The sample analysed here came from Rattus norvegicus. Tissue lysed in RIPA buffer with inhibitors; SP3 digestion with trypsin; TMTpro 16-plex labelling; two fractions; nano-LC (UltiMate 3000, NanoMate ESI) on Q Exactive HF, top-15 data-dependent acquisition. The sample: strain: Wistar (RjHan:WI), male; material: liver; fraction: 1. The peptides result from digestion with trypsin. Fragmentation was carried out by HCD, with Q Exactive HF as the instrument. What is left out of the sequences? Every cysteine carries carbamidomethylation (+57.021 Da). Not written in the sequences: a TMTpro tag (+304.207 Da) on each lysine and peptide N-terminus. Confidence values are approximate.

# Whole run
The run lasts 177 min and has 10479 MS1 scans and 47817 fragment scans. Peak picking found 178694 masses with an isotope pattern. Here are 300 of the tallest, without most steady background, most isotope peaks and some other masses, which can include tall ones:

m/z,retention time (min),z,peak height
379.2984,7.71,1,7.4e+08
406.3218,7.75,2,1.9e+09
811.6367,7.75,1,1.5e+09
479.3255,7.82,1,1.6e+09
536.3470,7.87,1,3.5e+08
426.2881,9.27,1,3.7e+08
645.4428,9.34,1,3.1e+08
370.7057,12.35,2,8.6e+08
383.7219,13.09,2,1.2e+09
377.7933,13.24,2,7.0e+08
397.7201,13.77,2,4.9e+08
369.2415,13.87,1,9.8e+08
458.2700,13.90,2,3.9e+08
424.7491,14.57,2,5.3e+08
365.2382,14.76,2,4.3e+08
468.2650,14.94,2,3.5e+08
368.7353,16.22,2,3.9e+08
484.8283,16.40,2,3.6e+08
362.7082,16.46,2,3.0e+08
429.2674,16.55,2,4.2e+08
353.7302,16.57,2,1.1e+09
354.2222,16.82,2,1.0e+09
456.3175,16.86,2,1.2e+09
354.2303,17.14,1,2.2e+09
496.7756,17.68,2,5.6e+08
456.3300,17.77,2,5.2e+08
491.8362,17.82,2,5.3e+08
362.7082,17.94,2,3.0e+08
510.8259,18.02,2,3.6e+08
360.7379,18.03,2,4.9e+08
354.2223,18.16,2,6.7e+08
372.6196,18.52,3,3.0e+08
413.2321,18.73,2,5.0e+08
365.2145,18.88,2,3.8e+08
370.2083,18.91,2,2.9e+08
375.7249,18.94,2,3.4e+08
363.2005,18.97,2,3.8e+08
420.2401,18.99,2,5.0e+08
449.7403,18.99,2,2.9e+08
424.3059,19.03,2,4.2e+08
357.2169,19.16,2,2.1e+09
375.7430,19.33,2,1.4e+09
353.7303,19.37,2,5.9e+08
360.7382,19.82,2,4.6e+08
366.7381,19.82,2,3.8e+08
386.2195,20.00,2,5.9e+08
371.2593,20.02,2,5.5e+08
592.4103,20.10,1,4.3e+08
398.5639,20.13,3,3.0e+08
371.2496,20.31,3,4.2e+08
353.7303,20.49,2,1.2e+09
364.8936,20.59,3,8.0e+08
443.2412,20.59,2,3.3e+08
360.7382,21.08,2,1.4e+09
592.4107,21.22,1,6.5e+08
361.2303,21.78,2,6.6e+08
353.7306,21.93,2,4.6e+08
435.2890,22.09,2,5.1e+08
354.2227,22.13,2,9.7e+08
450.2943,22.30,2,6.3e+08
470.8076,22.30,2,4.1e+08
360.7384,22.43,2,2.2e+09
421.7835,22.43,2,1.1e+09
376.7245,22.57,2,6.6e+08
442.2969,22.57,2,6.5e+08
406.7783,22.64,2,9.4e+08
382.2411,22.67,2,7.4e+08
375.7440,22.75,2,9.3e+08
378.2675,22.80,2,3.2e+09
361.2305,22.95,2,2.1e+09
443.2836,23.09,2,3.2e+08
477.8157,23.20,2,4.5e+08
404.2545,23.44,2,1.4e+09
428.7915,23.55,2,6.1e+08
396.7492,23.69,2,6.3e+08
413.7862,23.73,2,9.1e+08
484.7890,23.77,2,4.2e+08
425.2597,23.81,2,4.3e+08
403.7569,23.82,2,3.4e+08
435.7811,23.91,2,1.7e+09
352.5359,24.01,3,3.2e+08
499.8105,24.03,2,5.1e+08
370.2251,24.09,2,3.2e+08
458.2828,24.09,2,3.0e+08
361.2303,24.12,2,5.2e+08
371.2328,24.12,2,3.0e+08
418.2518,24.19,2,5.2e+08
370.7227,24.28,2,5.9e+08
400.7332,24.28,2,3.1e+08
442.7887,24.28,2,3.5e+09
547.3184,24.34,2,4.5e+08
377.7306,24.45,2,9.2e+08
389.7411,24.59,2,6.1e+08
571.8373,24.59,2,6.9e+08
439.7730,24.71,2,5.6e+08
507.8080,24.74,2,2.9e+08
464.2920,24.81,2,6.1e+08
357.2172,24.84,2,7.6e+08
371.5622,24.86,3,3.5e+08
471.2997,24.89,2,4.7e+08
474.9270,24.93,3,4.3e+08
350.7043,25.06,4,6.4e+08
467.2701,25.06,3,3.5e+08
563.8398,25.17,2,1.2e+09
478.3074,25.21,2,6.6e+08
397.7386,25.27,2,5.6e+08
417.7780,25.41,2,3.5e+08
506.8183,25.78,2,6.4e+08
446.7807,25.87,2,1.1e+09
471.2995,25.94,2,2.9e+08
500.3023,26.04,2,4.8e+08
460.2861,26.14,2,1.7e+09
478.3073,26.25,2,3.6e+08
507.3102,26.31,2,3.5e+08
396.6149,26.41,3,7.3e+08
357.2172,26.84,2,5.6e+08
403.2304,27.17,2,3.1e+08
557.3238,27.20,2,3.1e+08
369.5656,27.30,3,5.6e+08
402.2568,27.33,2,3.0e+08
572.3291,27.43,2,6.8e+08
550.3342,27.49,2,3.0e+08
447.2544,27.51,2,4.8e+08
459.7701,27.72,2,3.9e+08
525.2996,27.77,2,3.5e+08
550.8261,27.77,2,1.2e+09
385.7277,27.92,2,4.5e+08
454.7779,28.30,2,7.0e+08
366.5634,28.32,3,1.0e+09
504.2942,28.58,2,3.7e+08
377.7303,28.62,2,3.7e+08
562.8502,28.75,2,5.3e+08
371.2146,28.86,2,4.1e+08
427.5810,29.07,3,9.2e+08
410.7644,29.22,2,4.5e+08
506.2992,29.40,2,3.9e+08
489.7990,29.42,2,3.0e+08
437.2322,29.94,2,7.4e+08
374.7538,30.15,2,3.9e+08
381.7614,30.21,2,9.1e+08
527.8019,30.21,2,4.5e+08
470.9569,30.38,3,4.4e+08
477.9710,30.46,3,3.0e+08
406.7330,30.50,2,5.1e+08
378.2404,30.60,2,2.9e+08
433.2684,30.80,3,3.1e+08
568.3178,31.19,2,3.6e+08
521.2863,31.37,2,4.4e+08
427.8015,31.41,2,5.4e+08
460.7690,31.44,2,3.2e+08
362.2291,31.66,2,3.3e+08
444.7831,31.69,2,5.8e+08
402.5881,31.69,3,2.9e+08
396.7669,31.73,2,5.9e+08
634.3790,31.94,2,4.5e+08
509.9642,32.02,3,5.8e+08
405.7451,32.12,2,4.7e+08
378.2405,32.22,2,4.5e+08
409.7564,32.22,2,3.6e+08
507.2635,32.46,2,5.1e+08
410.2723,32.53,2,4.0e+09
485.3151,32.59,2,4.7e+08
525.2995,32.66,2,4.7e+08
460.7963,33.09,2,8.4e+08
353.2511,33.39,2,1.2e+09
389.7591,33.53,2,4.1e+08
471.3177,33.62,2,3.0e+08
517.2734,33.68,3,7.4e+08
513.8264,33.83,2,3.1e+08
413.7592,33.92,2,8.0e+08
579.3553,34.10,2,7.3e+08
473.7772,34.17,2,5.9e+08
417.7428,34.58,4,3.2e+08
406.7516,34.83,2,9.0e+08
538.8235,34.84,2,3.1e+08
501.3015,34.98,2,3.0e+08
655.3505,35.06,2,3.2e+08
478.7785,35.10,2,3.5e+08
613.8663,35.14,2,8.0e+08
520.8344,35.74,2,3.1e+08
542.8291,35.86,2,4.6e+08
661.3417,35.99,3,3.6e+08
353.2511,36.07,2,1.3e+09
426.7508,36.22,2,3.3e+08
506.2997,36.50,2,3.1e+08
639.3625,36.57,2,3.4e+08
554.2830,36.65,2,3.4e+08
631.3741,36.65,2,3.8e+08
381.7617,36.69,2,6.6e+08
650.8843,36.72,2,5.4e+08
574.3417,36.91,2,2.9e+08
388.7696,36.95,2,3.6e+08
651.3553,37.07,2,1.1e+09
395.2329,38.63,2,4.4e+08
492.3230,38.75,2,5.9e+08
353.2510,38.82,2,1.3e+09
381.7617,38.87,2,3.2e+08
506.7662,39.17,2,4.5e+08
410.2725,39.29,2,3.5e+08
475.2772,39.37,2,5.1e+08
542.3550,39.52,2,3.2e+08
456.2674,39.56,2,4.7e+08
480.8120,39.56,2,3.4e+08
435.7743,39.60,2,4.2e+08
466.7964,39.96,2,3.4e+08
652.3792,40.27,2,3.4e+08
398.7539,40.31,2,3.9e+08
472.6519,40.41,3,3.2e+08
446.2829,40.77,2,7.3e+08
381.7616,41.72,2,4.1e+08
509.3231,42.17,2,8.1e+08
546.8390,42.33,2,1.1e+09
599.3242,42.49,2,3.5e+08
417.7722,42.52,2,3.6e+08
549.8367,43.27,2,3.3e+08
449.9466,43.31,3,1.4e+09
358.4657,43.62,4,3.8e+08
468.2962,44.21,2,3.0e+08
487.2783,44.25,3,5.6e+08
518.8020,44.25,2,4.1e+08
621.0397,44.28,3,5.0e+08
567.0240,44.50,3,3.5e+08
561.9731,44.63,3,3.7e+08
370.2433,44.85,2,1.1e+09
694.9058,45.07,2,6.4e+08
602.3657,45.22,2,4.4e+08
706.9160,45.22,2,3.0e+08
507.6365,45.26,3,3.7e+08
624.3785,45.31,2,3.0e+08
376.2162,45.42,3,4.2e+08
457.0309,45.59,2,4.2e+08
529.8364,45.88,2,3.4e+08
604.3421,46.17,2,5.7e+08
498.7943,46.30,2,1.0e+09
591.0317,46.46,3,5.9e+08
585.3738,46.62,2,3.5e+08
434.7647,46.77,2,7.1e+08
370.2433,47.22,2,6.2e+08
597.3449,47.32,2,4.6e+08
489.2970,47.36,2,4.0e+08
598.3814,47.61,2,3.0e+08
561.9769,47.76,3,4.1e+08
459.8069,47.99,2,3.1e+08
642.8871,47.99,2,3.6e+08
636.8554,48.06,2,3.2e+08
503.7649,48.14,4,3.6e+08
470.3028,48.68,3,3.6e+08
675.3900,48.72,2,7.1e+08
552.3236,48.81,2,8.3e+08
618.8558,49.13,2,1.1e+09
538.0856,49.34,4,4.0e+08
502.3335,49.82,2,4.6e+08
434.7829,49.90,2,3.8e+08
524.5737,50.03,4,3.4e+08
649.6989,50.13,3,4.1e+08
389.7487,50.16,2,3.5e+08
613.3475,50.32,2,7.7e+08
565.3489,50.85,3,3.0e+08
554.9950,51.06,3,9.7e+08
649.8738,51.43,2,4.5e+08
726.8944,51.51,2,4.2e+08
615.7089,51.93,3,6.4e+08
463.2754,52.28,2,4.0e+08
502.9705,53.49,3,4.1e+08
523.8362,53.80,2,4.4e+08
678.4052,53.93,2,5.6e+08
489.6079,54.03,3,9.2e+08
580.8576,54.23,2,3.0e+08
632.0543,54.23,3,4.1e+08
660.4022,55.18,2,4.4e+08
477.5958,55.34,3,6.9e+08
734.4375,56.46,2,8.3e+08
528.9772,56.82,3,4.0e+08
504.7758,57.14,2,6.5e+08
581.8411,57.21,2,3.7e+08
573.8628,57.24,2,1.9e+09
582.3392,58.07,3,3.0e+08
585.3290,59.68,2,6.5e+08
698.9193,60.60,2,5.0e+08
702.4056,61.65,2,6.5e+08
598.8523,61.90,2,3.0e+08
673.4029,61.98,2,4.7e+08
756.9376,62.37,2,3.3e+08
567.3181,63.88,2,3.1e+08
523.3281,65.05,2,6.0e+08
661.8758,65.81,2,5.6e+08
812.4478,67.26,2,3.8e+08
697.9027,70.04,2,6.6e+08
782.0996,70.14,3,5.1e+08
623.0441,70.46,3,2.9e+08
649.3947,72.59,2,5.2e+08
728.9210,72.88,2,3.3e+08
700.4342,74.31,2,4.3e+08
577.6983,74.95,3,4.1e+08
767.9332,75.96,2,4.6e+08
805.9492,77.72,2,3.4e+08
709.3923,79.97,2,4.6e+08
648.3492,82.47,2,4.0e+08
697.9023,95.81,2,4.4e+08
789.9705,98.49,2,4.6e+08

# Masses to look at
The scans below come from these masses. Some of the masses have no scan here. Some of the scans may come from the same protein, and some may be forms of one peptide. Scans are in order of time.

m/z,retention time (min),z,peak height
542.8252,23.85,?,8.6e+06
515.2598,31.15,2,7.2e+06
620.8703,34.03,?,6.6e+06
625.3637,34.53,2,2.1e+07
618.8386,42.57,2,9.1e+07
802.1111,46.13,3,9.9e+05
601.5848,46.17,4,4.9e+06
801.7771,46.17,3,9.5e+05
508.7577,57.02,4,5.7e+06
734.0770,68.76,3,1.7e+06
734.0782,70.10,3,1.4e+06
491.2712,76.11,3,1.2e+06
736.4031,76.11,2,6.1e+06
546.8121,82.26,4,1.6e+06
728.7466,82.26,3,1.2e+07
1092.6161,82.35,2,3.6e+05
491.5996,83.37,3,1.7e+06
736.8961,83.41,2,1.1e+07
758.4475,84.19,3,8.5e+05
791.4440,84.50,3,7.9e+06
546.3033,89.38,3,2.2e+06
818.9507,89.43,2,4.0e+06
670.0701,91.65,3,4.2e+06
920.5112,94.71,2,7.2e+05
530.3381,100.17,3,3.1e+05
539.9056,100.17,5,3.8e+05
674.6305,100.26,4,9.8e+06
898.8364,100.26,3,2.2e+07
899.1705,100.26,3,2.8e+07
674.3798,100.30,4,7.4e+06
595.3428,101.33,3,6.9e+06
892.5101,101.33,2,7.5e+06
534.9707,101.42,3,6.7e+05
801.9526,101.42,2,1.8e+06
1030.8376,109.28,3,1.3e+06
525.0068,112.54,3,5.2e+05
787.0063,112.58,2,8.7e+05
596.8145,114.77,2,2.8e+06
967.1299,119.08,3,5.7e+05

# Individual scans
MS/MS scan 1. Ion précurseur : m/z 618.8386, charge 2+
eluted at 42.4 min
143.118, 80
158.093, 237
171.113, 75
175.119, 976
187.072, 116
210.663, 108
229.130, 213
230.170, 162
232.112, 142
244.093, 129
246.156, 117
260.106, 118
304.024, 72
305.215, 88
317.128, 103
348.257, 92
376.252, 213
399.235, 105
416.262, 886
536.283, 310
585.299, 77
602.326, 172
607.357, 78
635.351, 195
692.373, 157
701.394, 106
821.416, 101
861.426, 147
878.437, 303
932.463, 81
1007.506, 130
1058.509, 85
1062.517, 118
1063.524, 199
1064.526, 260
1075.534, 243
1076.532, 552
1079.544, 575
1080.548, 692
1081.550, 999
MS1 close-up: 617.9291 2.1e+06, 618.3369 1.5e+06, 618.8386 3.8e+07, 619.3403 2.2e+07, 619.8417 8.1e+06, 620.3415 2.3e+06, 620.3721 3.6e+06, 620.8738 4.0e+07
Candidate: ACVGEGLAR
Reliability: 99%
Fragment ions: 175.119: y1, 246.156: y2, 416.262: y4, 602.326: y6, 701.394: y7, 861.426: y8, 376.252: b1, 536.283: b2, 635.351: b3, 692.373: b4, 821.416: b5, 878.437: b6, 158.093: y1-NH3, 229.130: y2-NH3, 399.235: y4-NH3, 585.299: y6-NH3, 348.257: a1, 607.357: a3, 143.118: int. GL-CO, 171.113: int. GL, 187.072: int. GE, 232.112: int. CV-CO, 244.093: int. GEG, 260.106: int. CV, 317.128: int. CVG, 305.215: cleaved tag

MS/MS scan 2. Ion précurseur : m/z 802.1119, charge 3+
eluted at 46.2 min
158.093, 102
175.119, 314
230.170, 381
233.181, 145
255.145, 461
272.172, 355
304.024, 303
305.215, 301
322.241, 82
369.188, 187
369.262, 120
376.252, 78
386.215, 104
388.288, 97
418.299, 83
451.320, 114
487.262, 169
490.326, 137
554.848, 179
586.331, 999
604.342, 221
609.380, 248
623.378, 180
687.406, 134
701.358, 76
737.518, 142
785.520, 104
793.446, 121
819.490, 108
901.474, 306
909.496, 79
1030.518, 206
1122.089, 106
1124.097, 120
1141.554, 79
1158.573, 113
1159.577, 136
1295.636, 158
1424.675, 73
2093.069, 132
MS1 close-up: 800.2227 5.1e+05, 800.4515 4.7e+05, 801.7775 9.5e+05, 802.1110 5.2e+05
Candidate: KIEEHQESLDVTNPR at M+1
Reliability: 99%
Fragment ions: 175.119: y1, 272.172: y2, 386.215: y3, 487.262: y4, 586.331: y5, 701.358: y6, 901.474: y8, 1030.518: y9, 1158.573: y10, 1295.636: y11, 1424.675: y12, 737.518: b1, 369.262: b1(2+), 490.326: b3(2+), 554.848: b4(2+), 623.378: b5(2+), 687.406: b6(2+), 909.496: b10(2+), 158.093: y1-NH3, 255.145: y2-NH3, 369.188: y3-NH3, 1141.554: y10-NH3, 305.215: cleaved tag, 1159.577: y10 isotope

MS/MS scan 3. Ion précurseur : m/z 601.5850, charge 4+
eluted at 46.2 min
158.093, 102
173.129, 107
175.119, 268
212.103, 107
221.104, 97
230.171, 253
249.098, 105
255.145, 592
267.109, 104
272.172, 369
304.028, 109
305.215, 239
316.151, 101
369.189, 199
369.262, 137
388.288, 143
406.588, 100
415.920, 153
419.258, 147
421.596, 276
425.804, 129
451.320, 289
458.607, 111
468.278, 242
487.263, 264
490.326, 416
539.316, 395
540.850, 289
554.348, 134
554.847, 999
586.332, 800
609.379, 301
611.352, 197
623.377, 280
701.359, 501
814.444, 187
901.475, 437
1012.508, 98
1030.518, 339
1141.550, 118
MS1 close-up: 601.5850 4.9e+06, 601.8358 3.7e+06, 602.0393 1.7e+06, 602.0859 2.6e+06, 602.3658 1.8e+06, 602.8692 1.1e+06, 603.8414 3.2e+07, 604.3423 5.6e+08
Candidate: KIEEHQESLDVTNPR
Reliability: 99%
Fragment ions: 175.119: y1, 272.172: y2, 487.263: y4, 586.332: y5, 701.359: y6, 814.444: y7, 901.475: y8, 1030.518: y9, 369.262: b1(2+), 425.804: b2(2+), 490.326: b3(2+), 554.847: b4(2+), 623.377: b5(2+), 415.920: b5(3+), 458.607: b6(3+), 158.093: y1-NH3, 255.145: y2-NH3, 369.189: y3-NH3, 1012.508: y9-H2O, 1141.550: y10-NH3, 212.103: int. NP, 249.098: int. EH-H2O, 267.109: int. EH, 316.151: int. SLD, 305.215: cleaved tag

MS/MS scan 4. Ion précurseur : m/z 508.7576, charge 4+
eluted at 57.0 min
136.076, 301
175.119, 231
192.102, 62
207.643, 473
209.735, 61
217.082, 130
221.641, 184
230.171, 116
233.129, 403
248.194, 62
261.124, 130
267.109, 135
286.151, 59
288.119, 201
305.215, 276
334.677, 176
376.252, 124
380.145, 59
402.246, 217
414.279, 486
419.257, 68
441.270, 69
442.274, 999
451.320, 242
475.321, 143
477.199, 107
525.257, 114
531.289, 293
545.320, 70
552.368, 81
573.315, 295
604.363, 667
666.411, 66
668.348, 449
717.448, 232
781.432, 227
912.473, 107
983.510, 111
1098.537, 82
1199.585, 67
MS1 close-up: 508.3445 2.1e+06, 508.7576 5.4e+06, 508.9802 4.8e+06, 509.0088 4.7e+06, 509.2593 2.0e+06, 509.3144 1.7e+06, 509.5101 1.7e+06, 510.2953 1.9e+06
Candidate: HMPYTDAMIHEVQR
Reliability: 99%
Fragment ions: 175.119: y1, 402.246: y3, 531.289: y4, 668.348: y5, 334.677: y5(2+), 781.432: y6, 912.473: y7, 983.510: y8, 1098.537: y9, 1199.585: y10, 442.274: b1, 221.641: b1(2+), 573.315: b2, 525.257: b6(2+), 286.151: y2-NH3, 414.279: a1, 545.320: a2, 217.082: int. TD, 233.129: int. PY-CO, 261.124: int. PY, 267.109: int. HE, 288.119: int. TDA, 380.145: int. YTD, 477.199: int. PYTD, 136.076: imm(Y), 305.215: cleaved tag

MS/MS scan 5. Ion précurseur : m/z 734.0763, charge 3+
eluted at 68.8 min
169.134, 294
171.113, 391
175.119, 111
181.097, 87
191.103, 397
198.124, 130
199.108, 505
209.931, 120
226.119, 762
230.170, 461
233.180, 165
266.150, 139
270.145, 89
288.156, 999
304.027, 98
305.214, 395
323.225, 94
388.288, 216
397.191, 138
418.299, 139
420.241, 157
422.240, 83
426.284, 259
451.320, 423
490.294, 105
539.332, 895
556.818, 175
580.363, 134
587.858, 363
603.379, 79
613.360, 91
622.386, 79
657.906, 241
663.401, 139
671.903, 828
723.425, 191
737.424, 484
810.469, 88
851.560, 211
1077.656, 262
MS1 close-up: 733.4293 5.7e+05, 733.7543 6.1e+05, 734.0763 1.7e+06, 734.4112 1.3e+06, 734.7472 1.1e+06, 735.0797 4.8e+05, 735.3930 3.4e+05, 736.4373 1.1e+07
Candidate: DKEMLTFM(ox)EK
Reliability: 90%
Fragment ions: 451.320: y1, 580.363: y2, 420.241: b1, 556.818: b4(2+), 613.360: b5(2+), 737.424: b7(2+), 663.401: y3-CH4SO, 810.469: y4-CH4SO, 305.214: cleaved tag

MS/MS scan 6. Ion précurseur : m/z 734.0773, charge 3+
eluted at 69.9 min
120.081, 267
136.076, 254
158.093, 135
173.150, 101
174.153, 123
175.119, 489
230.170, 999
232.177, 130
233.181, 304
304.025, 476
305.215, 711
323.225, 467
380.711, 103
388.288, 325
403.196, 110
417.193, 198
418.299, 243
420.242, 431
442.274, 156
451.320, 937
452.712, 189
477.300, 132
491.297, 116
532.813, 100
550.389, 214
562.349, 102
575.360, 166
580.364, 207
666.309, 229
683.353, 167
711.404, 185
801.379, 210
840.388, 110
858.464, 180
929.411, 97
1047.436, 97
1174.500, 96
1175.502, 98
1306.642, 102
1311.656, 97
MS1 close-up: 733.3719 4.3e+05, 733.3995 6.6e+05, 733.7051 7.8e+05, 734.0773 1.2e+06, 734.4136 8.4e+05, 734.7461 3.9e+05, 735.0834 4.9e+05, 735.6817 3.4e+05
The same precursor as scan 5. A modification may sit on another residue here, which would move the fragments between the two sites. Shared peaks include scan 5's b1, y1 and y2.
Candidate: DKEM(ox)LTFMEK
Reliability: 99%
Fragment ions: 451.320: y1, 580.364: y2, 711.404: y3, 858.464: y4, 420.242: b1, 491.297: b3(2+), 562.349: y2-H2O, 120.081: imm(F), 305.215: cleaved tag

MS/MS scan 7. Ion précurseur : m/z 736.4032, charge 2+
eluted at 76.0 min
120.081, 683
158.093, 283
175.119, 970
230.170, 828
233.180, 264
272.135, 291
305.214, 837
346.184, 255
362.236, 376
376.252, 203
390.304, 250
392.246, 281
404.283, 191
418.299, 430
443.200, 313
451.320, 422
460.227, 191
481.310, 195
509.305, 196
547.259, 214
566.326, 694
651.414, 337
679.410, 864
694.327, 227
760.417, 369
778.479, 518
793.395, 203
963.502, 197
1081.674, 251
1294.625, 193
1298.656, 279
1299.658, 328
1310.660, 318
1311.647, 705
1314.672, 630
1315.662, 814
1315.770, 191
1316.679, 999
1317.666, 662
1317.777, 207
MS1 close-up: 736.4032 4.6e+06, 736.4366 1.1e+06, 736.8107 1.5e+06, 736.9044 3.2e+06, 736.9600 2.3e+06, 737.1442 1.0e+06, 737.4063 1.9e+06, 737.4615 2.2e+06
Candidate: GFGIVFSNGNR
Reliability: 99%
Fragment ions: 175.119: y1, 346.184: y3, 460.227: y4, 547.259: y5, 694.327: y6, 793.395: y7, 963.502: y9, 362.236: b1, 509.305: b2, 566.326: b3, 679.410: b4, 778.479: b5, 158.093: y1-NH3, 272.135: y2-NH3, 443.200: y4-NH3, 481.310: a2, 651.414: a4, 120.081: imm(F), 305.214: cleaved tag

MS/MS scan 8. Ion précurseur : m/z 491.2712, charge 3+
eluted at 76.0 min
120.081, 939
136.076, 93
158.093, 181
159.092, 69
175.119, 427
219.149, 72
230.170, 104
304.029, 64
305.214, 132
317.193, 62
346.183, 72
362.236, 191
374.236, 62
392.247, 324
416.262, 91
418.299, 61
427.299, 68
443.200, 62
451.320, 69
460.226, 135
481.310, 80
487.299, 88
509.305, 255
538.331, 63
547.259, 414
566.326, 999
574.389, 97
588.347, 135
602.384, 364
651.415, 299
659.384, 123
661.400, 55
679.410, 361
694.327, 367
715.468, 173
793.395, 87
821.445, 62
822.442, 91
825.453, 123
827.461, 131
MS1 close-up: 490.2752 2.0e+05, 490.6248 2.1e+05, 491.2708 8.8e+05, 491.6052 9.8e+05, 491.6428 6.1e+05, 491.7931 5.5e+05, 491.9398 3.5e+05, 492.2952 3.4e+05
The same neutral mass as scan 7, at another charge and at about the same time. Shared peaks include that scan's b3, b4, y1, y3, y4, y5, y6 and y7.
Candidate: GFGIVFSNGNR
Reliability: 99%
Fragment ions: 175.119: y1, 346.183: y3, 460.226: y4, 547.259: y5, 694.327: y6, 793.395: y7, 362.236: b1, 509.305: b2, 566.326: b3, 679.410: b4, 158.093: y1-NH3, 443.200: y4-NH3, 661.400: b4-H2O, 481.310: a2, 538.331: a3, 651.415: a4, 120.081: imm(F), 305.214: cleaved tag

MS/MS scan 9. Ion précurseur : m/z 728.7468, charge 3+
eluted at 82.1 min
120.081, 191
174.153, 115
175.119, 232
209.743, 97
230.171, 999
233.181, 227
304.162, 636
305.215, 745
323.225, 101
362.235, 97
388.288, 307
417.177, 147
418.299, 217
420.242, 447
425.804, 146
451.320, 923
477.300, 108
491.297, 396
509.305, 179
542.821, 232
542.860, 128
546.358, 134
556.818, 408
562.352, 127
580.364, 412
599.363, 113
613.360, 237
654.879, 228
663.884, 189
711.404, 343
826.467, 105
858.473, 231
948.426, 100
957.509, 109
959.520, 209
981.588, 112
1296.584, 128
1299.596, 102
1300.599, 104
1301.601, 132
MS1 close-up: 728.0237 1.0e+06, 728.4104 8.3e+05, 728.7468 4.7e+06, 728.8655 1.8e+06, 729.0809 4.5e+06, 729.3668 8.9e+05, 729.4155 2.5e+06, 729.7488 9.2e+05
Compared with scan 5, the neutral mass is about 15.99 Da lighter. The peaks in common include scan 5's b1, b4(2+), b5(2+), y1 and y2.
Candidate: DKEMLTFMEK
Reliability: 99%
Fragment ions: 451.320: y1, 580.364: y2, 711.404: y3, 858.473: y4, 959.520: y5, 420.242: b1, 981.588: b3, 491.297: b3(2+), 556.818: b4(2+), 613.360: b5(2+), 663.884: b6(2+), 562.352: y2-H2O, 654.879: b6-H2O(2+), 120.081: imm(F), 305.215: cleaved tag

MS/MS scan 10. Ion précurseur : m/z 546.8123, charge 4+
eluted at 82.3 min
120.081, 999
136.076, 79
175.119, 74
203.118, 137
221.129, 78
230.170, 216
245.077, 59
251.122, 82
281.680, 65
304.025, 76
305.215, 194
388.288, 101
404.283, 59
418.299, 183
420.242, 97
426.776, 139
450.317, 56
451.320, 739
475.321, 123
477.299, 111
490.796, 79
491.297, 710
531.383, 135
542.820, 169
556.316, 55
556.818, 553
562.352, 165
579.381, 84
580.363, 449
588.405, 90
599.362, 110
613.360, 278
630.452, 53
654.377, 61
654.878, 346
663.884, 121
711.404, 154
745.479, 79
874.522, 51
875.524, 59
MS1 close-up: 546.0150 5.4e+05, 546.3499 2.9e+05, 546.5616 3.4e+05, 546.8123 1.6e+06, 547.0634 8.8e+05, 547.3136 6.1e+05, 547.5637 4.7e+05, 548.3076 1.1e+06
Same neutral mass as scan 9, at another charge and at about the same time. The peaks in common include scan 9's b1, b3(2+), b4(2+), b5(2+), b6(2+), y1, y2 and y3.
Candidate: DKEMLTFMEK
Reliability: 99%
Fragment ions: 451.320: y1, 580.363: y2, 711.404: y3, 420.242: b1, 426.776: b2(2+), 491.297: b3(2+), 556.818: b4(2+), 613.360: b5(2+), 663.884: b6(2+), 562.352: y2-H2O, 281.680: y2-H2O(2+), 654.878: b6-H2O(2+), 120.081: imm(F), 305.215: cleaved tag

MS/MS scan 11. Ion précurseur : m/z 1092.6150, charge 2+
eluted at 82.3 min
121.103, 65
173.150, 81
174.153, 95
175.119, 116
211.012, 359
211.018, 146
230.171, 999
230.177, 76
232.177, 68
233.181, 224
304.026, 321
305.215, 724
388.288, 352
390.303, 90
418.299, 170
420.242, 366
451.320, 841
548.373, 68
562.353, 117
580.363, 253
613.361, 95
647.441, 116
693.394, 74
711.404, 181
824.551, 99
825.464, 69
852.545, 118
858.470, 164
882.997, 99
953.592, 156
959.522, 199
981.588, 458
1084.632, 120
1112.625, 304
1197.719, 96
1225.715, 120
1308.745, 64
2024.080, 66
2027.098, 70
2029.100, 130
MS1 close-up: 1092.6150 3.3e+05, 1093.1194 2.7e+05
Same neutral mass as scan 9, in a different charge state and at about the same time. The peaks in common include that scan's b1, b3, b5(2+), y1, y2, y3, y4 and y5.
Candidate: DKEMLTFMEK
Reliability: 99%
Fragment ions: 451.320: y1, 580.363: y2, 711.404: y3, 858.470: y4, 959.522: y5, 882.997: y9(2+), 420.242: b1, 852.545: b2, 981.588: b3, 1112.625: b4, 1225.715: b5, 613.361: b5(2+), 562.353: y2-H2O, 693.394: y3-H2O, 1308.745: b6-H2O, 824.551: a2, 953.592: a3, 1084.632: a4, 1197.719: a5, 305.215: cleaved tag

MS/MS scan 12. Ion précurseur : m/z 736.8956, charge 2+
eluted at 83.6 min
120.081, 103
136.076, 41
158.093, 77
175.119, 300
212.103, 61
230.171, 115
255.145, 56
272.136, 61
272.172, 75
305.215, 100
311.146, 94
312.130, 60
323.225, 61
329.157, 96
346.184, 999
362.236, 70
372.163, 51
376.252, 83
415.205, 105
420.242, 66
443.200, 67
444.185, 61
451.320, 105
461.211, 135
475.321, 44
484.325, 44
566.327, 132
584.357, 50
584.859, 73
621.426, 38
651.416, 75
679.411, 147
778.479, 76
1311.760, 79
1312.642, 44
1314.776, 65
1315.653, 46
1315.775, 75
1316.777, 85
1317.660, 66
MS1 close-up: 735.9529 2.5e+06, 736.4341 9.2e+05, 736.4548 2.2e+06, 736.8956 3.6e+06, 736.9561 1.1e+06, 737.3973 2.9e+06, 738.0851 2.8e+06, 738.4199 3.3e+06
Compared with scan 7, this peptide measures about 0.98 Da heavier. The peaks in common include that scan's b1, b3, b4, b5, y1 and y3. Shifted by that mass: scan 7's y4 to 461.211.
Candidate: GFGIVFSN(deam)GNR
Reliability: 99%
Fragment ions: 175.119: y1, 346.184: y3, 461.211: y4, 362.236: b1, 566.327: b3, 679.411: b4, 778.479: b5, 158.093: y1-NH3, 272.136: y2-NH3, 329.157: y3-NH3, 443.200: y4-H2O, 444.185: y4-NH3, 651.416: a4, 120.081: imm(F), 305.215: cleaved tag

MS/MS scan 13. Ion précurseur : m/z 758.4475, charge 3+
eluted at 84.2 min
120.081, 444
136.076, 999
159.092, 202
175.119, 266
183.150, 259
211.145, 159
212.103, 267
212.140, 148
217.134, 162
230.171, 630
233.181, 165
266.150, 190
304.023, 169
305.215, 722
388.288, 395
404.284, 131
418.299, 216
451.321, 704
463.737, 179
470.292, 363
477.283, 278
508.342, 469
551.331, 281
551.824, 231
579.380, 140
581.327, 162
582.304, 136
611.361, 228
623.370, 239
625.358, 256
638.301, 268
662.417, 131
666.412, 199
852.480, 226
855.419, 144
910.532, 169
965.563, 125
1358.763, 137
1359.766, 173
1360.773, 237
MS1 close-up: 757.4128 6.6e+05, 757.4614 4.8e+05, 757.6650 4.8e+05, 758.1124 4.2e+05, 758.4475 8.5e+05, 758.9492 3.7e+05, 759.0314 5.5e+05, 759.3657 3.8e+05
Candidate: KSDYFLPFSAGK at M+1
Reliability: 50%
Could also be: KSDYFIPFSAGK at M+1 - 50%
The sequence fits with Ile and with Leu.
Fragment ions, taking the likeliest candidate: 451.321: y1, 508.342: y2, 579.380: y3, 666.412: y4, 910.532: y6, 470.292: b3(2+), 551.824: b4(2+), 625.358: b5(2+), 120.081: imm(F), 136.076: imm(Y), 305.215: cleaved tag

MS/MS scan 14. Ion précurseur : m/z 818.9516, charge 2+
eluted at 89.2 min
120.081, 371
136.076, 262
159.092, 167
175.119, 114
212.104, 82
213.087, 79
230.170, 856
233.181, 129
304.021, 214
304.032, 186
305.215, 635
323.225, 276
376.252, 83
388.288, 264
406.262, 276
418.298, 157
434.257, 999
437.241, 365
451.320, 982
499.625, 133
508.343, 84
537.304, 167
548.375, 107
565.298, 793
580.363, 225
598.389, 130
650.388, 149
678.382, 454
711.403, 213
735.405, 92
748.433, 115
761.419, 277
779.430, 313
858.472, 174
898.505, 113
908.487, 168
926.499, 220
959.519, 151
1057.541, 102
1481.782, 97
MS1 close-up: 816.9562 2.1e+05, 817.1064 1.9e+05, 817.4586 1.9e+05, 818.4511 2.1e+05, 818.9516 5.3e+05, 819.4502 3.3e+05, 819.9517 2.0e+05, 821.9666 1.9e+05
Relative to scan 11, the neutral mass is about 547.33 Da lighter. Recurring here: scan 11's y1, y2, y3, y4 and y5. Moved by the same mass: scan 11's b3 to 434.257 (b1 here), b4 to 565.298 (b2 here), b5 to 678.382 (b3 here).
Candidate: EMLTFMEK
Reliability: 99%
Fragment ions: 451.320: y1, 580.363: y2, 711.403: y3, 858.472: y4, 959.519: y5, 434.257: b1, 565.298: b2, 678.382: b3, 779.430: b4, 926.499: b5, 1057.541: b6, 761.419: b4-H2O, 908.487: b5-H2O, 406.262: a1, 537.304: a2, 650.388: a3, 898.505: a5, 120.081: imm(F), 305.215: cleaved tag

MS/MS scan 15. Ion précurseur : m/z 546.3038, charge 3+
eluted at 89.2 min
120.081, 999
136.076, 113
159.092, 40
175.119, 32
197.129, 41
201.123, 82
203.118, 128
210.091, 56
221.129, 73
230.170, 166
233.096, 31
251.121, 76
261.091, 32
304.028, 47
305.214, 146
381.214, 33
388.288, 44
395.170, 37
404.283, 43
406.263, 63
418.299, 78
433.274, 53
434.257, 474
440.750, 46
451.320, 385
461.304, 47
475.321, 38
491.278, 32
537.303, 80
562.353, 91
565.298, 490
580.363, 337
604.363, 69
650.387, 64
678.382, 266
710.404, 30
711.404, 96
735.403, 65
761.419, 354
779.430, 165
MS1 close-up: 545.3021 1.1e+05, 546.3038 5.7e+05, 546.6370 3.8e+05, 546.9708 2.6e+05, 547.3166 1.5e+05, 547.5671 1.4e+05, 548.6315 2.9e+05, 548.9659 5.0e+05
The same neutral mass as scan 14, in a different charge state and at about the same time. Recurring here: that scan's b1, b2, b3, b4, y1, y2 and y3.
Candidate: EMLTFMEK
Reliability: 99%
Fragment ions: 451.320: y1, 580.363: y2, 711.404: y3, 434.257: b1, 565.298: b2, 678.382: b3, 779.430: b4, 562.353: y2-H2O, 761.419: b4-H2O, 406.263: a1, 537.303: a2, 650.387: a3, 233.096: int. ME-CO, 261.091: int. ME, 120.081: imm(F), 305.214: cleaved tag

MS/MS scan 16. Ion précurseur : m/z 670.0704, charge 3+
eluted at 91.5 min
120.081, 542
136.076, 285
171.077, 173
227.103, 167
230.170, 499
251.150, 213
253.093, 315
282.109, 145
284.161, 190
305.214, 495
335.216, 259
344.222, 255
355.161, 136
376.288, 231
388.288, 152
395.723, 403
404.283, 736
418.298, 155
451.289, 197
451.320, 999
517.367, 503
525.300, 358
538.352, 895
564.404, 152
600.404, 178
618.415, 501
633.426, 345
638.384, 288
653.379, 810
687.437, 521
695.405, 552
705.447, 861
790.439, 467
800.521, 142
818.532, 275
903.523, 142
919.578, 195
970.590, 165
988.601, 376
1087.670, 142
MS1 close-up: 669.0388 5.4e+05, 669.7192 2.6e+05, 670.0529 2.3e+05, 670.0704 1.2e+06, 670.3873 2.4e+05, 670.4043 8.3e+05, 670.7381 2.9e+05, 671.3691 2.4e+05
Candidate: VLTSLTSVLHDSK
Reliability: 99%
Fragment ions: 451.320: y1, 538.352: y2, 653.379: y3, 790.439: y4, 395.723: y4(2+), 903.523: y5, 404.283: b1, 517.367: b2, 618.415: b3, 705.447: b4, 818.532: b5, 919.578: b6, 600.404: b3-H2O, 687.437: b4-H2O, 800.521: b5-H2O, 988.601: b7-H2O, 1087.670: b8-H2O, 376.288: a1, 251.150: int. LH, 253.093: int. HD, 305.214: cleaved tag

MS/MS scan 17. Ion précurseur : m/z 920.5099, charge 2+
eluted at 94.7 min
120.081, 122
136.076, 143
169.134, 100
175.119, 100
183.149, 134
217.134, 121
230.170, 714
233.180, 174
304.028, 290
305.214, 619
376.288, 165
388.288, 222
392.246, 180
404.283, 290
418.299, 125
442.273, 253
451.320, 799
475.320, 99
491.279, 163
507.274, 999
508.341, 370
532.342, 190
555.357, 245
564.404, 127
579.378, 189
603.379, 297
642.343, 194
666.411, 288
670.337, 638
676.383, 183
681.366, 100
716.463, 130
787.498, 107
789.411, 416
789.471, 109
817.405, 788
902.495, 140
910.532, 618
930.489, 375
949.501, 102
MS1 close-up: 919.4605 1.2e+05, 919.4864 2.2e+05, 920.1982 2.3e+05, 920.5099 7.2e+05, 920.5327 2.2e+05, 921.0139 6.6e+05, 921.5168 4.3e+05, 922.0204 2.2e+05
Candidate: SDYFLPFSAGK
Reliability: 50%
Could also be: SDYFIPFSAGK - 50%
The sequence fits with Ile and with Leu.
Fragment ions, taking the likeliest candidate: 451.320: y1, 508.341: y2, 579.378: y3, 666.411: y4, 910.532: y6, 392.246: b1, 507.274: b2, 670.337: b3, 817.405: b4, 930.489: b5, 642.343: a3, 789.411: a4, 902.495: a5, 120.081: imm(F), 136.076: imm(Y), 305.214: cleaved tag
Likely interfering peptide: VAGALAEEGMGLEEITKK [z=3] - 475.320: b2, 532.342: b3, 603.379: b4, 716.463: b5, 787.498: b6

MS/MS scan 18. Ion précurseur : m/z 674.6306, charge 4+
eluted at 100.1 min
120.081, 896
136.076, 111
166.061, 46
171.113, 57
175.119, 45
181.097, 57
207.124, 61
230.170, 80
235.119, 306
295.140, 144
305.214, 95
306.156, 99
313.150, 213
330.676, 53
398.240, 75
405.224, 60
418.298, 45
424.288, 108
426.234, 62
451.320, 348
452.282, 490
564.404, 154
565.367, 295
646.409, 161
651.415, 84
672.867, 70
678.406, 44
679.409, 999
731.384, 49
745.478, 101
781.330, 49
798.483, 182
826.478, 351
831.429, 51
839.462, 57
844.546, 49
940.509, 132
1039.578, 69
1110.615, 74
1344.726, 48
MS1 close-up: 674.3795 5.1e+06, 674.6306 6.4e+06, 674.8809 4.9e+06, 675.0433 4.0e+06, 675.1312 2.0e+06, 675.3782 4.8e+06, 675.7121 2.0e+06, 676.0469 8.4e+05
Candidate: FINFVPTNLPHAVTCDIK at M+1
Reliability: 99%
Fragment ions: 451.320: y1, 564.404: y2, 839.462: y4, 940.509: y5, 1039.578: y6, 1110.615: y7, 1344.726: y9, 672.867: y9(2+), 452.282: b1, 565.367: b2, 679.409: b3, 826.478: b4, 424.288: a1, 651.415: a3, 798.483: a4, 171.113: int. AV, 207.124: int. PH-CO, 235.119: int. PH, 295.140: int. PTN-H2O, 306.156: int. PHA, 313.150: int. PTN, 405.224: int. PHAV, 426.234: int. PTNL, 120.081: imm(F), 305.214: cleaved tag

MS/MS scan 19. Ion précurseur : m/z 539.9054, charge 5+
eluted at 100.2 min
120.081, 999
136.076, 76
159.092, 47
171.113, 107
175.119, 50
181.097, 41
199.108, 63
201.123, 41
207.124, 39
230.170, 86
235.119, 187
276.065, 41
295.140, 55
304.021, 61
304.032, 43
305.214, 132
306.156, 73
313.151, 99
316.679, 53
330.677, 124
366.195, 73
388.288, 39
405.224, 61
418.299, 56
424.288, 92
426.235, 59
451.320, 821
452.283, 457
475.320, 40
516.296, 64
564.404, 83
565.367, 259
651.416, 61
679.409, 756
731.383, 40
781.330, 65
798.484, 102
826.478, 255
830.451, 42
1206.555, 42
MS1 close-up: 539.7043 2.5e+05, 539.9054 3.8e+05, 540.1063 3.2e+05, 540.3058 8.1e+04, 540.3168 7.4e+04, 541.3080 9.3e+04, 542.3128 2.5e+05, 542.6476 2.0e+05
Candidate: FINFVPTNLPHAVTCDIK at M+1
Reliability: 90%
Fragment ions: 451.320: y1, 564.404: y2, 452.283: b1, 565.367: b2, 679.409: b3, 826.478: b4, 424.288: a1, 651.416: a3, 798.484: a4, 171.113: int. AV, 181.097: int. PT-H2O, 199.108: int. PT, 201.123: int. VT, 207.124: int. PH-CO, 235.119: int. PH, 276.065: int. CD, 295.140: int. PTN-H2O, 306.156: int. PHA, 313.151: int. PTN, 405.224: int. PHAV, 426.235: int. PTNL, 120.081: imm(F), 305.214: cleaved tag

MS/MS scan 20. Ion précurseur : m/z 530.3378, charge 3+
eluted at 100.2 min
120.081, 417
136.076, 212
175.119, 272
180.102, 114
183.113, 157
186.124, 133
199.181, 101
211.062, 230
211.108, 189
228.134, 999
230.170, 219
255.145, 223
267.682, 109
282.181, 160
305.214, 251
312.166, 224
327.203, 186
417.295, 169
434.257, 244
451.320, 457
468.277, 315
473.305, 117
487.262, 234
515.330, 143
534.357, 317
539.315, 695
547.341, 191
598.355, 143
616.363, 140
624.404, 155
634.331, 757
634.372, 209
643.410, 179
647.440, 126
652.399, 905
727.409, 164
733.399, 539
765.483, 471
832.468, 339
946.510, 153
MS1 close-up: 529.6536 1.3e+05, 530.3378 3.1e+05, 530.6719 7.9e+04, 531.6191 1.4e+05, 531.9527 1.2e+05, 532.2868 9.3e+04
Candidate: YALLLLM(ox)K
Reliability: 99%
Fragment ions: 451.320: y1, 598.355: y2, 468.277: b1, 539.315: b2, 652.399: b3, 765.483: b4, 534.357: y2-CH4SO, 647.440: y3-CH4SO, 624.404: a3, 136.076: imm(Y), 305.214: cleaved tag

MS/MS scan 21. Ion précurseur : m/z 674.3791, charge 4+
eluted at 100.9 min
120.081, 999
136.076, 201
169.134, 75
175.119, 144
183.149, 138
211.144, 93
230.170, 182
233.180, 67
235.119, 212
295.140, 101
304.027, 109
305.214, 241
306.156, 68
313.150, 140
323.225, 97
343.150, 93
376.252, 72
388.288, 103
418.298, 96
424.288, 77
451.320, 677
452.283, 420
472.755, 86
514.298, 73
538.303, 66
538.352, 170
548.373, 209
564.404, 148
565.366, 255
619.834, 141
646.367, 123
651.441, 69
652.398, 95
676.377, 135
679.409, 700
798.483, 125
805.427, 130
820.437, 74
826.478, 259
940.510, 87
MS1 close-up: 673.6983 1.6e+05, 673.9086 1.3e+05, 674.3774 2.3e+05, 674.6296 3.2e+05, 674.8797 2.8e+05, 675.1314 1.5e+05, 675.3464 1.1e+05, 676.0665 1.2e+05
Candidate: FINFVPTNLPHAVTCDIK
Reliability: 90%
Fragment ions: 451.320: y1, 564.404: y2, 940.510: y5, 452.283: b1, 565.366: b2, 679.409: b3, 826.478: b4, 424.288: a1, 798.483: a4, 183.149: int. LP-CO, 211.144: int. LP, 235.119: int. PH, 295.140: int. PTN-H2O, 306.156: int. PHA, 313.150: int. PTN, 120.081: imm(F), 305.214: cleaved tag

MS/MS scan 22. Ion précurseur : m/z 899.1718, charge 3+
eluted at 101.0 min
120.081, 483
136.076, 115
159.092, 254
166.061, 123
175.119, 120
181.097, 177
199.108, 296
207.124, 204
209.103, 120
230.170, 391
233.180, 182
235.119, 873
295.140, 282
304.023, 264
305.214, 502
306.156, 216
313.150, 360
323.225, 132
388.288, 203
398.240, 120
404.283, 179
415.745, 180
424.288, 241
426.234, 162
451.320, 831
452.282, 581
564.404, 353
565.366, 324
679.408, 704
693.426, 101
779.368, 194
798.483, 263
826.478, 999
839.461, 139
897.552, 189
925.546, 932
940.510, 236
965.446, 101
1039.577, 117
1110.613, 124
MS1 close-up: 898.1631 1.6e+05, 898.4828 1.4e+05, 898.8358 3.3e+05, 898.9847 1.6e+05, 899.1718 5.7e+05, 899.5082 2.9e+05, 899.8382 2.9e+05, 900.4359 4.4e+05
Candidate: FINFVPTNLPHAVTCDIK at M+1
Reliability: 99%
Fragment ions: 451.320: y1, 564.404: y2, 839.461: y4, 940.510: y5, 1039.577: y6, 1110.613: y7, 452.282: b1, 565.366: b2, 679.408: b3, 826.478: b4, 925.546: b5, 424.288: a1, 798.483: a4, 897.552: a5, 181.097: int. PT-H2O, 199.108: int. PT, 207.124: int. PH-CO, 209.103: int. HA, 235.119: int. PH, 295.140: int. PTN-H2O, 306.156: int. PHA, 313.150: int. PTN, 426.234: int. PTNL, 120.081: imm(F), 305.214: cleaved tag

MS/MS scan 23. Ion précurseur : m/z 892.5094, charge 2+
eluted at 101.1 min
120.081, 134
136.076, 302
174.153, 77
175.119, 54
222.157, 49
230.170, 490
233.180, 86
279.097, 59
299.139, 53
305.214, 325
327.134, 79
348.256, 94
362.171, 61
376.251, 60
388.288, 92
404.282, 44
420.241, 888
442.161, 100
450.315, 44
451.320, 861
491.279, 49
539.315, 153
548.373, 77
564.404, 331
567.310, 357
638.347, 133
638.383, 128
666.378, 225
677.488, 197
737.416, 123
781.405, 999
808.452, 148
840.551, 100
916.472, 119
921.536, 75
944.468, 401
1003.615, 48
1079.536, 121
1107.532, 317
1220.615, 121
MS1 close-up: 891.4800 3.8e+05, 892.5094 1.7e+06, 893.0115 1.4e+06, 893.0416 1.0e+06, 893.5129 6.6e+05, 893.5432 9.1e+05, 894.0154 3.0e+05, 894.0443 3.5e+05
Candidate: DFVDYYLIK
Reliability: 99%
Fragment ions: 451.320: y1, 564.404: y2, 677.488: y3, 840.551: y4, 1003.615: y5, 420.241: b1, 567.310: b2, 666.378: b3, 781.405: b4, 944.468: b5, 1107.532: b6, 1220.615: b7, 539.315: a2, 638.383: a3, 916.472: a5, 1079.536: a6, 279.097: int. DY, 299.139: int. YY-CO, 327.134: int. YY, 362.171: int. FVD, 442.161: int. DYY, 120.081: imm(F), 136.076: imm(Y), 305.214: cleaved tag
Likely interfering peptide: DAFVAIVQSVK [z=2] - 491.279: b2, 638.347: b3, 737.416: b4, 808.452: b5, 921.536: b6

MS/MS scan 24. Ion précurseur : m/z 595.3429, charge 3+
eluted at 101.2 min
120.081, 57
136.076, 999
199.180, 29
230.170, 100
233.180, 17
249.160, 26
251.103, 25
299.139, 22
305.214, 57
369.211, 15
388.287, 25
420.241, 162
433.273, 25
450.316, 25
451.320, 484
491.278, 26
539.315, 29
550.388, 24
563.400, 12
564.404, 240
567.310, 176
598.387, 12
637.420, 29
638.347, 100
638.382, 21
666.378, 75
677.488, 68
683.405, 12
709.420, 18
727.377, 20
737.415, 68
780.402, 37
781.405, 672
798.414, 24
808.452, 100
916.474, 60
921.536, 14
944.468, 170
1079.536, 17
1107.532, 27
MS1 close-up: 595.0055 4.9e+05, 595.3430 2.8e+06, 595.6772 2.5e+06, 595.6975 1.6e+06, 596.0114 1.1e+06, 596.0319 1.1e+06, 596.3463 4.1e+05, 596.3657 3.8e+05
Same neutral mass as scan 23, in a different charge state and at about the same time. The peaks in common include scan 23's b2, b3, b4, b5, b6, y1, y2 and y3.
Candidate: DFVDYYLIK
Reliability: 99%
Fragment ions: 451.320: y1, 564.404: y2, 677.488: y3, 420.241: b1, 567.310: b2, 666.378: b3, 781.405: b4, 944.468: b5, 1107.532: b6, 539.315: a2, 638.382: a3, 916.474: a5, 1079.536: a6, 120.081: imm(F), 136.076: imm(Y), 305.214: cleaved tag
Likely interfering peptide: DAFVAIVQSVK [z=3] - 491.278: b2, 550.388: y2, 637.420: y3, 638.347: b3, 737.415: b4, 808.452: b5, 921.536: b6

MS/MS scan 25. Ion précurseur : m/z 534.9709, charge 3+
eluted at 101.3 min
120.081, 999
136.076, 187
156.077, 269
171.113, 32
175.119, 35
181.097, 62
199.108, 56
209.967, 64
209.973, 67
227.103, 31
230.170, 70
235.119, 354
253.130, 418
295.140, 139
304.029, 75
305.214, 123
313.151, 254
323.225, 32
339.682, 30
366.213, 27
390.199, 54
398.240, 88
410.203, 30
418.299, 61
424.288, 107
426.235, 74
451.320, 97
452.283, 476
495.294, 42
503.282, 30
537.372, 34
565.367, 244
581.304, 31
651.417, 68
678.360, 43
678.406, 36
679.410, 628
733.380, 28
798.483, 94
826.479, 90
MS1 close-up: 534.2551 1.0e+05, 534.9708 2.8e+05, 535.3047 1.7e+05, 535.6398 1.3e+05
Relative to scan 21, the neutral mass is about 1091.60 Da lighter. Shared peaks include scan 21's b1, b2, b3 and b4.
Candidate: FINFVPTNLPH
Reliability: 99%
Fragment ions: 156.077: y1, 253.130: y2, 366.213: y3, 581.304: y5, 678.360: y6, 339.682: y6(2+), 452.283: b1, 565.367: b2, 679.410: b3, 826.479: b4, 235.119: y2-H2O, 424.288: a1, 537.372: a2, 651.417: a3, 798.483: a4, 171.113: int. PT-CO, 181.097: int. PT-H2O, 199.108: int. PT, 295.140: int. PTN-H2O, 313.151: int. PTN, 426.235: int. PTNL, 120.081: imm(F), 305.214: cleaved tag

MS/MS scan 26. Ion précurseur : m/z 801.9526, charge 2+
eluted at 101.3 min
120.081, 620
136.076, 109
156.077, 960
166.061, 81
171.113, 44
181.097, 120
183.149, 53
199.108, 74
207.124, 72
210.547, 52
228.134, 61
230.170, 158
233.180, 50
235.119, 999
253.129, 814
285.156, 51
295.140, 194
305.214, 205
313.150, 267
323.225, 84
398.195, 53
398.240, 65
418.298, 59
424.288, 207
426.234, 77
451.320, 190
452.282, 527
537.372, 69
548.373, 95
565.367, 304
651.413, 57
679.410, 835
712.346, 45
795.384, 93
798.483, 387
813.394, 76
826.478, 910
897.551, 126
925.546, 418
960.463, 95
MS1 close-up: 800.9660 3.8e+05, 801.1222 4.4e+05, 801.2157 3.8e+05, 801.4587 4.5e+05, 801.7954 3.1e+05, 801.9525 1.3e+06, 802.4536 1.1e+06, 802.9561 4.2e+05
The same neutral mass as scan 25, in a different charge state and at about the same time. Recurring here: scan 25's b1, b2, b3, b4, y1 and y2.
Candidate: FINFVPTNLPH
Reliability: 99%
Fragment ions: 156.077: y1, 253.129: y2, 452.282: b1, 565.367: b2, 679.410: b3, 826.478: b4, 925.546: b5, 235.119: y2-H2O, 424.288: a1, 537.372: a2, 651.413: a3, 798.483: a4, 897.551: a5, 171.113: int. PT-CO, 181.097: int. PT-H2O, 199.108: int. PT, 228.134: int. IN, 295.140: int. PTN-H2O, 313.150: int. PTN, 426.234: int. PTNL, 120.081: imm(F), 305.214: cleaved tag

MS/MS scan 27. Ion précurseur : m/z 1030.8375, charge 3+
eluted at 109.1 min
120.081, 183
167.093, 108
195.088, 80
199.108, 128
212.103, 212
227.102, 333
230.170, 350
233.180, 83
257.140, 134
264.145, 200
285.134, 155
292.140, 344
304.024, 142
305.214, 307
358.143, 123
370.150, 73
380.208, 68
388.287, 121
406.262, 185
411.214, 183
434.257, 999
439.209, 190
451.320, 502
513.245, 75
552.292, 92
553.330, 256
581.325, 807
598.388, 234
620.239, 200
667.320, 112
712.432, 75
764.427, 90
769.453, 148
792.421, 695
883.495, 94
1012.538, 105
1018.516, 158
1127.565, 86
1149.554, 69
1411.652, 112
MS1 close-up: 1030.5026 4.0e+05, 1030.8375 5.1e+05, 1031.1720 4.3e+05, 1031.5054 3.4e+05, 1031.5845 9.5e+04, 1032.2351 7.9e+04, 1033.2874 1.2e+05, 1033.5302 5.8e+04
Candidate: EFPNPEMFDPGHFLDENGNFK at M+1
Reliability: 99%
Fragment ions: 451.320: y1, 598.388: y2, 712.432: y3, 769.453: y4, 883.495: y5, 1012.538: y6, 1127.565: y7, 434.257: b1, 581.325: b2, 792.421: b4, 1018.516: b6, 1149.554: b7, 1411.652: b9, 406.262: a1, 553.330: a2, 764.427: a4, 167.093: int. GH-CO, 195.088: int. GH, 199.108: int. PE-CO, 212.103: int. PN, 227.102: int. PE, 257.140: int. HF-CO, 285.134: int. HF, 292.140: int. PGH, 358.143: int. PEM, 439.209: int. PGHF, 513.245: int. HFLD, 552.292: int. PGHFL, 620.239: int. PEMFD, 667.320: int. PGHFLD, 120.081: imm(F), 305.214: cleaved tag

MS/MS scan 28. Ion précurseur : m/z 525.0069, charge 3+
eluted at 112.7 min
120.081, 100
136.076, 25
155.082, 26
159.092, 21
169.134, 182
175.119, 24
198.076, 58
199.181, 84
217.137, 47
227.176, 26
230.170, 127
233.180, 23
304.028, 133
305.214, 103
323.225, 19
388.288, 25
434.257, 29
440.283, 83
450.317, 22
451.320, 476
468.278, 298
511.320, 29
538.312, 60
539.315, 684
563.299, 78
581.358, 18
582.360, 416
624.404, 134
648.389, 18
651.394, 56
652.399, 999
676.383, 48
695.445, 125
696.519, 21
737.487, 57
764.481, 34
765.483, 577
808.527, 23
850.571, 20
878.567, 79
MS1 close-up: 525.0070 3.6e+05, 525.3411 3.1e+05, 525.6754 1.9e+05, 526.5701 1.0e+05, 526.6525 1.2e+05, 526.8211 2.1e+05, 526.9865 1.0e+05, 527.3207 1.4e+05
Relative to scan 20, this peptide measures about 15.99 Da lighter. Recurring here: that scan's b1, b2, b3, b4 and y1. Moved by the same mass: that scan's y2 to 582.360.
Candidate: YALLLLMK
Reliability: 99%
Fragment ions: 451.320: y1, 582.360: y2, 695.445: y3, 808.527: y4, 468.278: b1, 539.315: b2, 652.399: b3, 765.483: b4, 878.567: b5, 440.283: a1, 511.320: a2, 624.404: a3, 737.487: a4, 850.571: a5, 199.181: int. LL-CO, 227.176: int. LL, 136.076: imm(Y), 305.214: cleaved tag

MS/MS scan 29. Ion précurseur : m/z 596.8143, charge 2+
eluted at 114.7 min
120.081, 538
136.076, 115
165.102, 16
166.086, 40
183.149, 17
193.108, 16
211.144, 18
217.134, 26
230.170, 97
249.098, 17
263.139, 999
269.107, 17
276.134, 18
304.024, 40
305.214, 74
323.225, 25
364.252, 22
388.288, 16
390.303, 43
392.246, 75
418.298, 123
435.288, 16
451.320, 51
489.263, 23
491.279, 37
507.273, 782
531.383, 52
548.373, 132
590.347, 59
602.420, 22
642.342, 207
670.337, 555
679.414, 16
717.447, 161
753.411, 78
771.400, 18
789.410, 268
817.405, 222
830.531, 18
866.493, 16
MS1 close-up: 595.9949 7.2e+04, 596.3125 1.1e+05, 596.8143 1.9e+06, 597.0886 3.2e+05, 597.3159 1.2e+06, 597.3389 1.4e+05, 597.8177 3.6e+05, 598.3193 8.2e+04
Candidate: SDYFLPF
Reliability: 50%
Could also be: SDYFIPF - 50%
The sequence fits with Ile and with Leu.
Fragment ions, taking the likeliest candidate: 166.086: y1, 263.139: y2, 392.246: b1, 507.273: b2, 670.337: b3, 817.405: b4, 489.263: b2-H2O, 364.252: a1, 642.342: a3, 789.410: a4, 183.149: int. LP-CO, 211.144: int. LP, 120.081: imm(F), 136.076: imm(Y), 305.214: cleaved tag

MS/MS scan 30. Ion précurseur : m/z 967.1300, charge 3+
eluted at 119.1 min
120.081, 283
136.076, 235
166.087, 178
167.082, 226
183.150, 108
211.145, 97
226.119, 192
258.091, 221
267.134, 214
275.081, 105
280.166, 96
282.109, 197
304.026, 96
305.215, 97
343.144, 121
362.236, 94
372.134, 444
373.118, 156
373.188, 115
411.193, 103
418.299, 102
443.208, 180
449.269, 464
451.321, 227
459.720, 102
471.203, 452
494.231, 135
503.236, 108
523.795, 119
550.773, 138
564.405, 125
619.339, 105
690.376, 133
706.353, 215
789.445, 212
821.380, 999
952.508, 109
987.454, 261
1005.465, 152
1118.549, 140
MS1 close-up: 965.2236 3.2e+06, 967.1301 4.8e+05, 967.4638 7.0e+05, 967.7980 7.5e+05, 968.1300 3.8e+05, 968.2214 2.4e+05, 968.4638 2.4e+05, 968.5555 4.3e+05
Candidate: GSPCDPSLILNCAPCNVICSITF
Reliability: 90%
Fragment ions: 166.087: y1, 267.134: y2, 362.236: b1, 449.269: b2, 706.353: b4, 821.380: b5, 1005.465: b7, 1118.549: b8, 987.454: b7-H2O, 372.134: int. PCN, 373.118: int. PCD, 471.203: int. PCNV, 120.081: imm(F), 305.215: cleaved tag

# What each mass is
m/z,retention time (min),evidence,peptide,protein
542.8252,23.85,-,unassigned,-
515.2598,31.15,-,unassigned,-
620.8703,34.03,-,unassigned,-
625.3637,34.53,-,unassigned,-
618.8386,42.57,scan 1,ACVGEGLAR,Cyp2c7
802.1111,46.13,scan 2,KIEEHQESLDVTNPR at M+1,Cyp2c7
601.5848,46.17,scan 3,KIEEHQESLDVTNPR,Cyp2c7
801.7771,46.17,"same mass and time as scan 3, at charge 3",KIEEHQESLDVTNPR,Cyp2c7
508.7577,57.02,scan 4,HMPYTDAMIHEVQR,Cyp2c7
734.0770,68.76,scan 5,DKEMLTFM(ox)EK,Cyp2c7
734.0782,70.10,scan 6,DKEM(ox)LTFMEK,Cyp2c7
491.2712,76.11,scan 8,GFGIVFSNGNR,Cyp2c7
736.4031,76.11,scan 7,GFGIVFSNGNR,Cyp2c7
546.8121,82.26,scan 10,DKEMLTFMEK,Cyp2c7
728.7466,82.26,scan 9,DKEMLTFMEK,Cyp2c7
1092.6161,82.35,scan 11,DKEMLTFMEK,Cyp2c7
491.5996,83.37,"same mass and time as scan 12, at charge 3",GFGIVFSN(deam)GNR,Cyp2c7
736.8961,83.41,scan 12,GFGIVFSN(deam)GNR,Cyp2c7
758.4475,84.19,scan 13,KSDYFLPFSAGK at M+1 (I or L uncertain),Cyp2c7 (or a close relative)
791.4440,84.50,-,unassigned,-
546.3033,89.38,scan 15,EMLTFMEK,Cyp2c7
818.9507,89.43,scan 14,EMLTFMEK,Cyp2c7
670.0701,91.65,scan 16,VLTSLTSVLHDSK,Cyp2c7 (or a close relative)
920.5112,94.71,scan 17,SDYFLPFSAGK (I or L uncertain),Cyp2c7 (or a close relative)
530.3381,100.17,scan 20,YALLLLM(ox)K,Cyp2c7
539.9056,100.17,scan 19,FINFVPTNLPHAVTCDIK at M+1,Cyp2c7
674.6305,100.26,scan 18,FINFVPTNLPHAVTCDIK at M+1,Cyp2c7
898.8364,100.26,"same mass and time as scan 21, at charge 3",FINFVPTNLPHAVTCDIK,Cyp2c7
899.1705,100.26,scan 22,FINFVPTNLPHAVTCDIK at M+1,Cyp2c7
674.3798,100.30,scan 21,FINFVPTNLPHAVTCDIK,Cyp2c7
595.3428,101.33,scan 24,DFVDYYLIK,Cyp2c7
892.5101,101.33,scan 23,DFVDYYLIK,Cyp2c7
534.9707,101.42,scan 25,FINFVPTNLPH,Cyp2c7
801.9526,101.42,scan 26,FINFVPTNLPH,Cyp2c7
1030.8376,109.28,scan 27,EFPNPEMFDPGHFLDENGNFK at M+1,Cyp2c7 (or a close relative)
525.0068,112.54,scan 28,YALLLLMK,Cyp2c7
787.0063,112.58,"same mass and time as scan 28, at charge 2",YALLLLMK,Cyp2c7
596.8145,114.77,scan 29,SDYFLPF (I or L uncertain),Cyp2c7 (or a close relative)
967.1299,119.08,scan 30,GSPCDPSLILNCAPCNVICSITF,Cyp2c7

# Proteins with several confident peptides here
- Scans 1, 2, 3, 4, 5, 6, 7, 8, 9, 10, 11, 12, 13, 14, 15, 16, 17, 18, 19, 20, 21, 22, 23, 24, 25, 26, 27, 28, 29 and 30: 16 peptides of Cytochrome P450 2C7 (Cyp2c7, P05179). These scans cover residues 109-119, 161-183, 191-200, 247-270, 308-315, 344-375, 387-432 and 434-442 of its 490 residues. 5 of the peptides could also come from a close relative.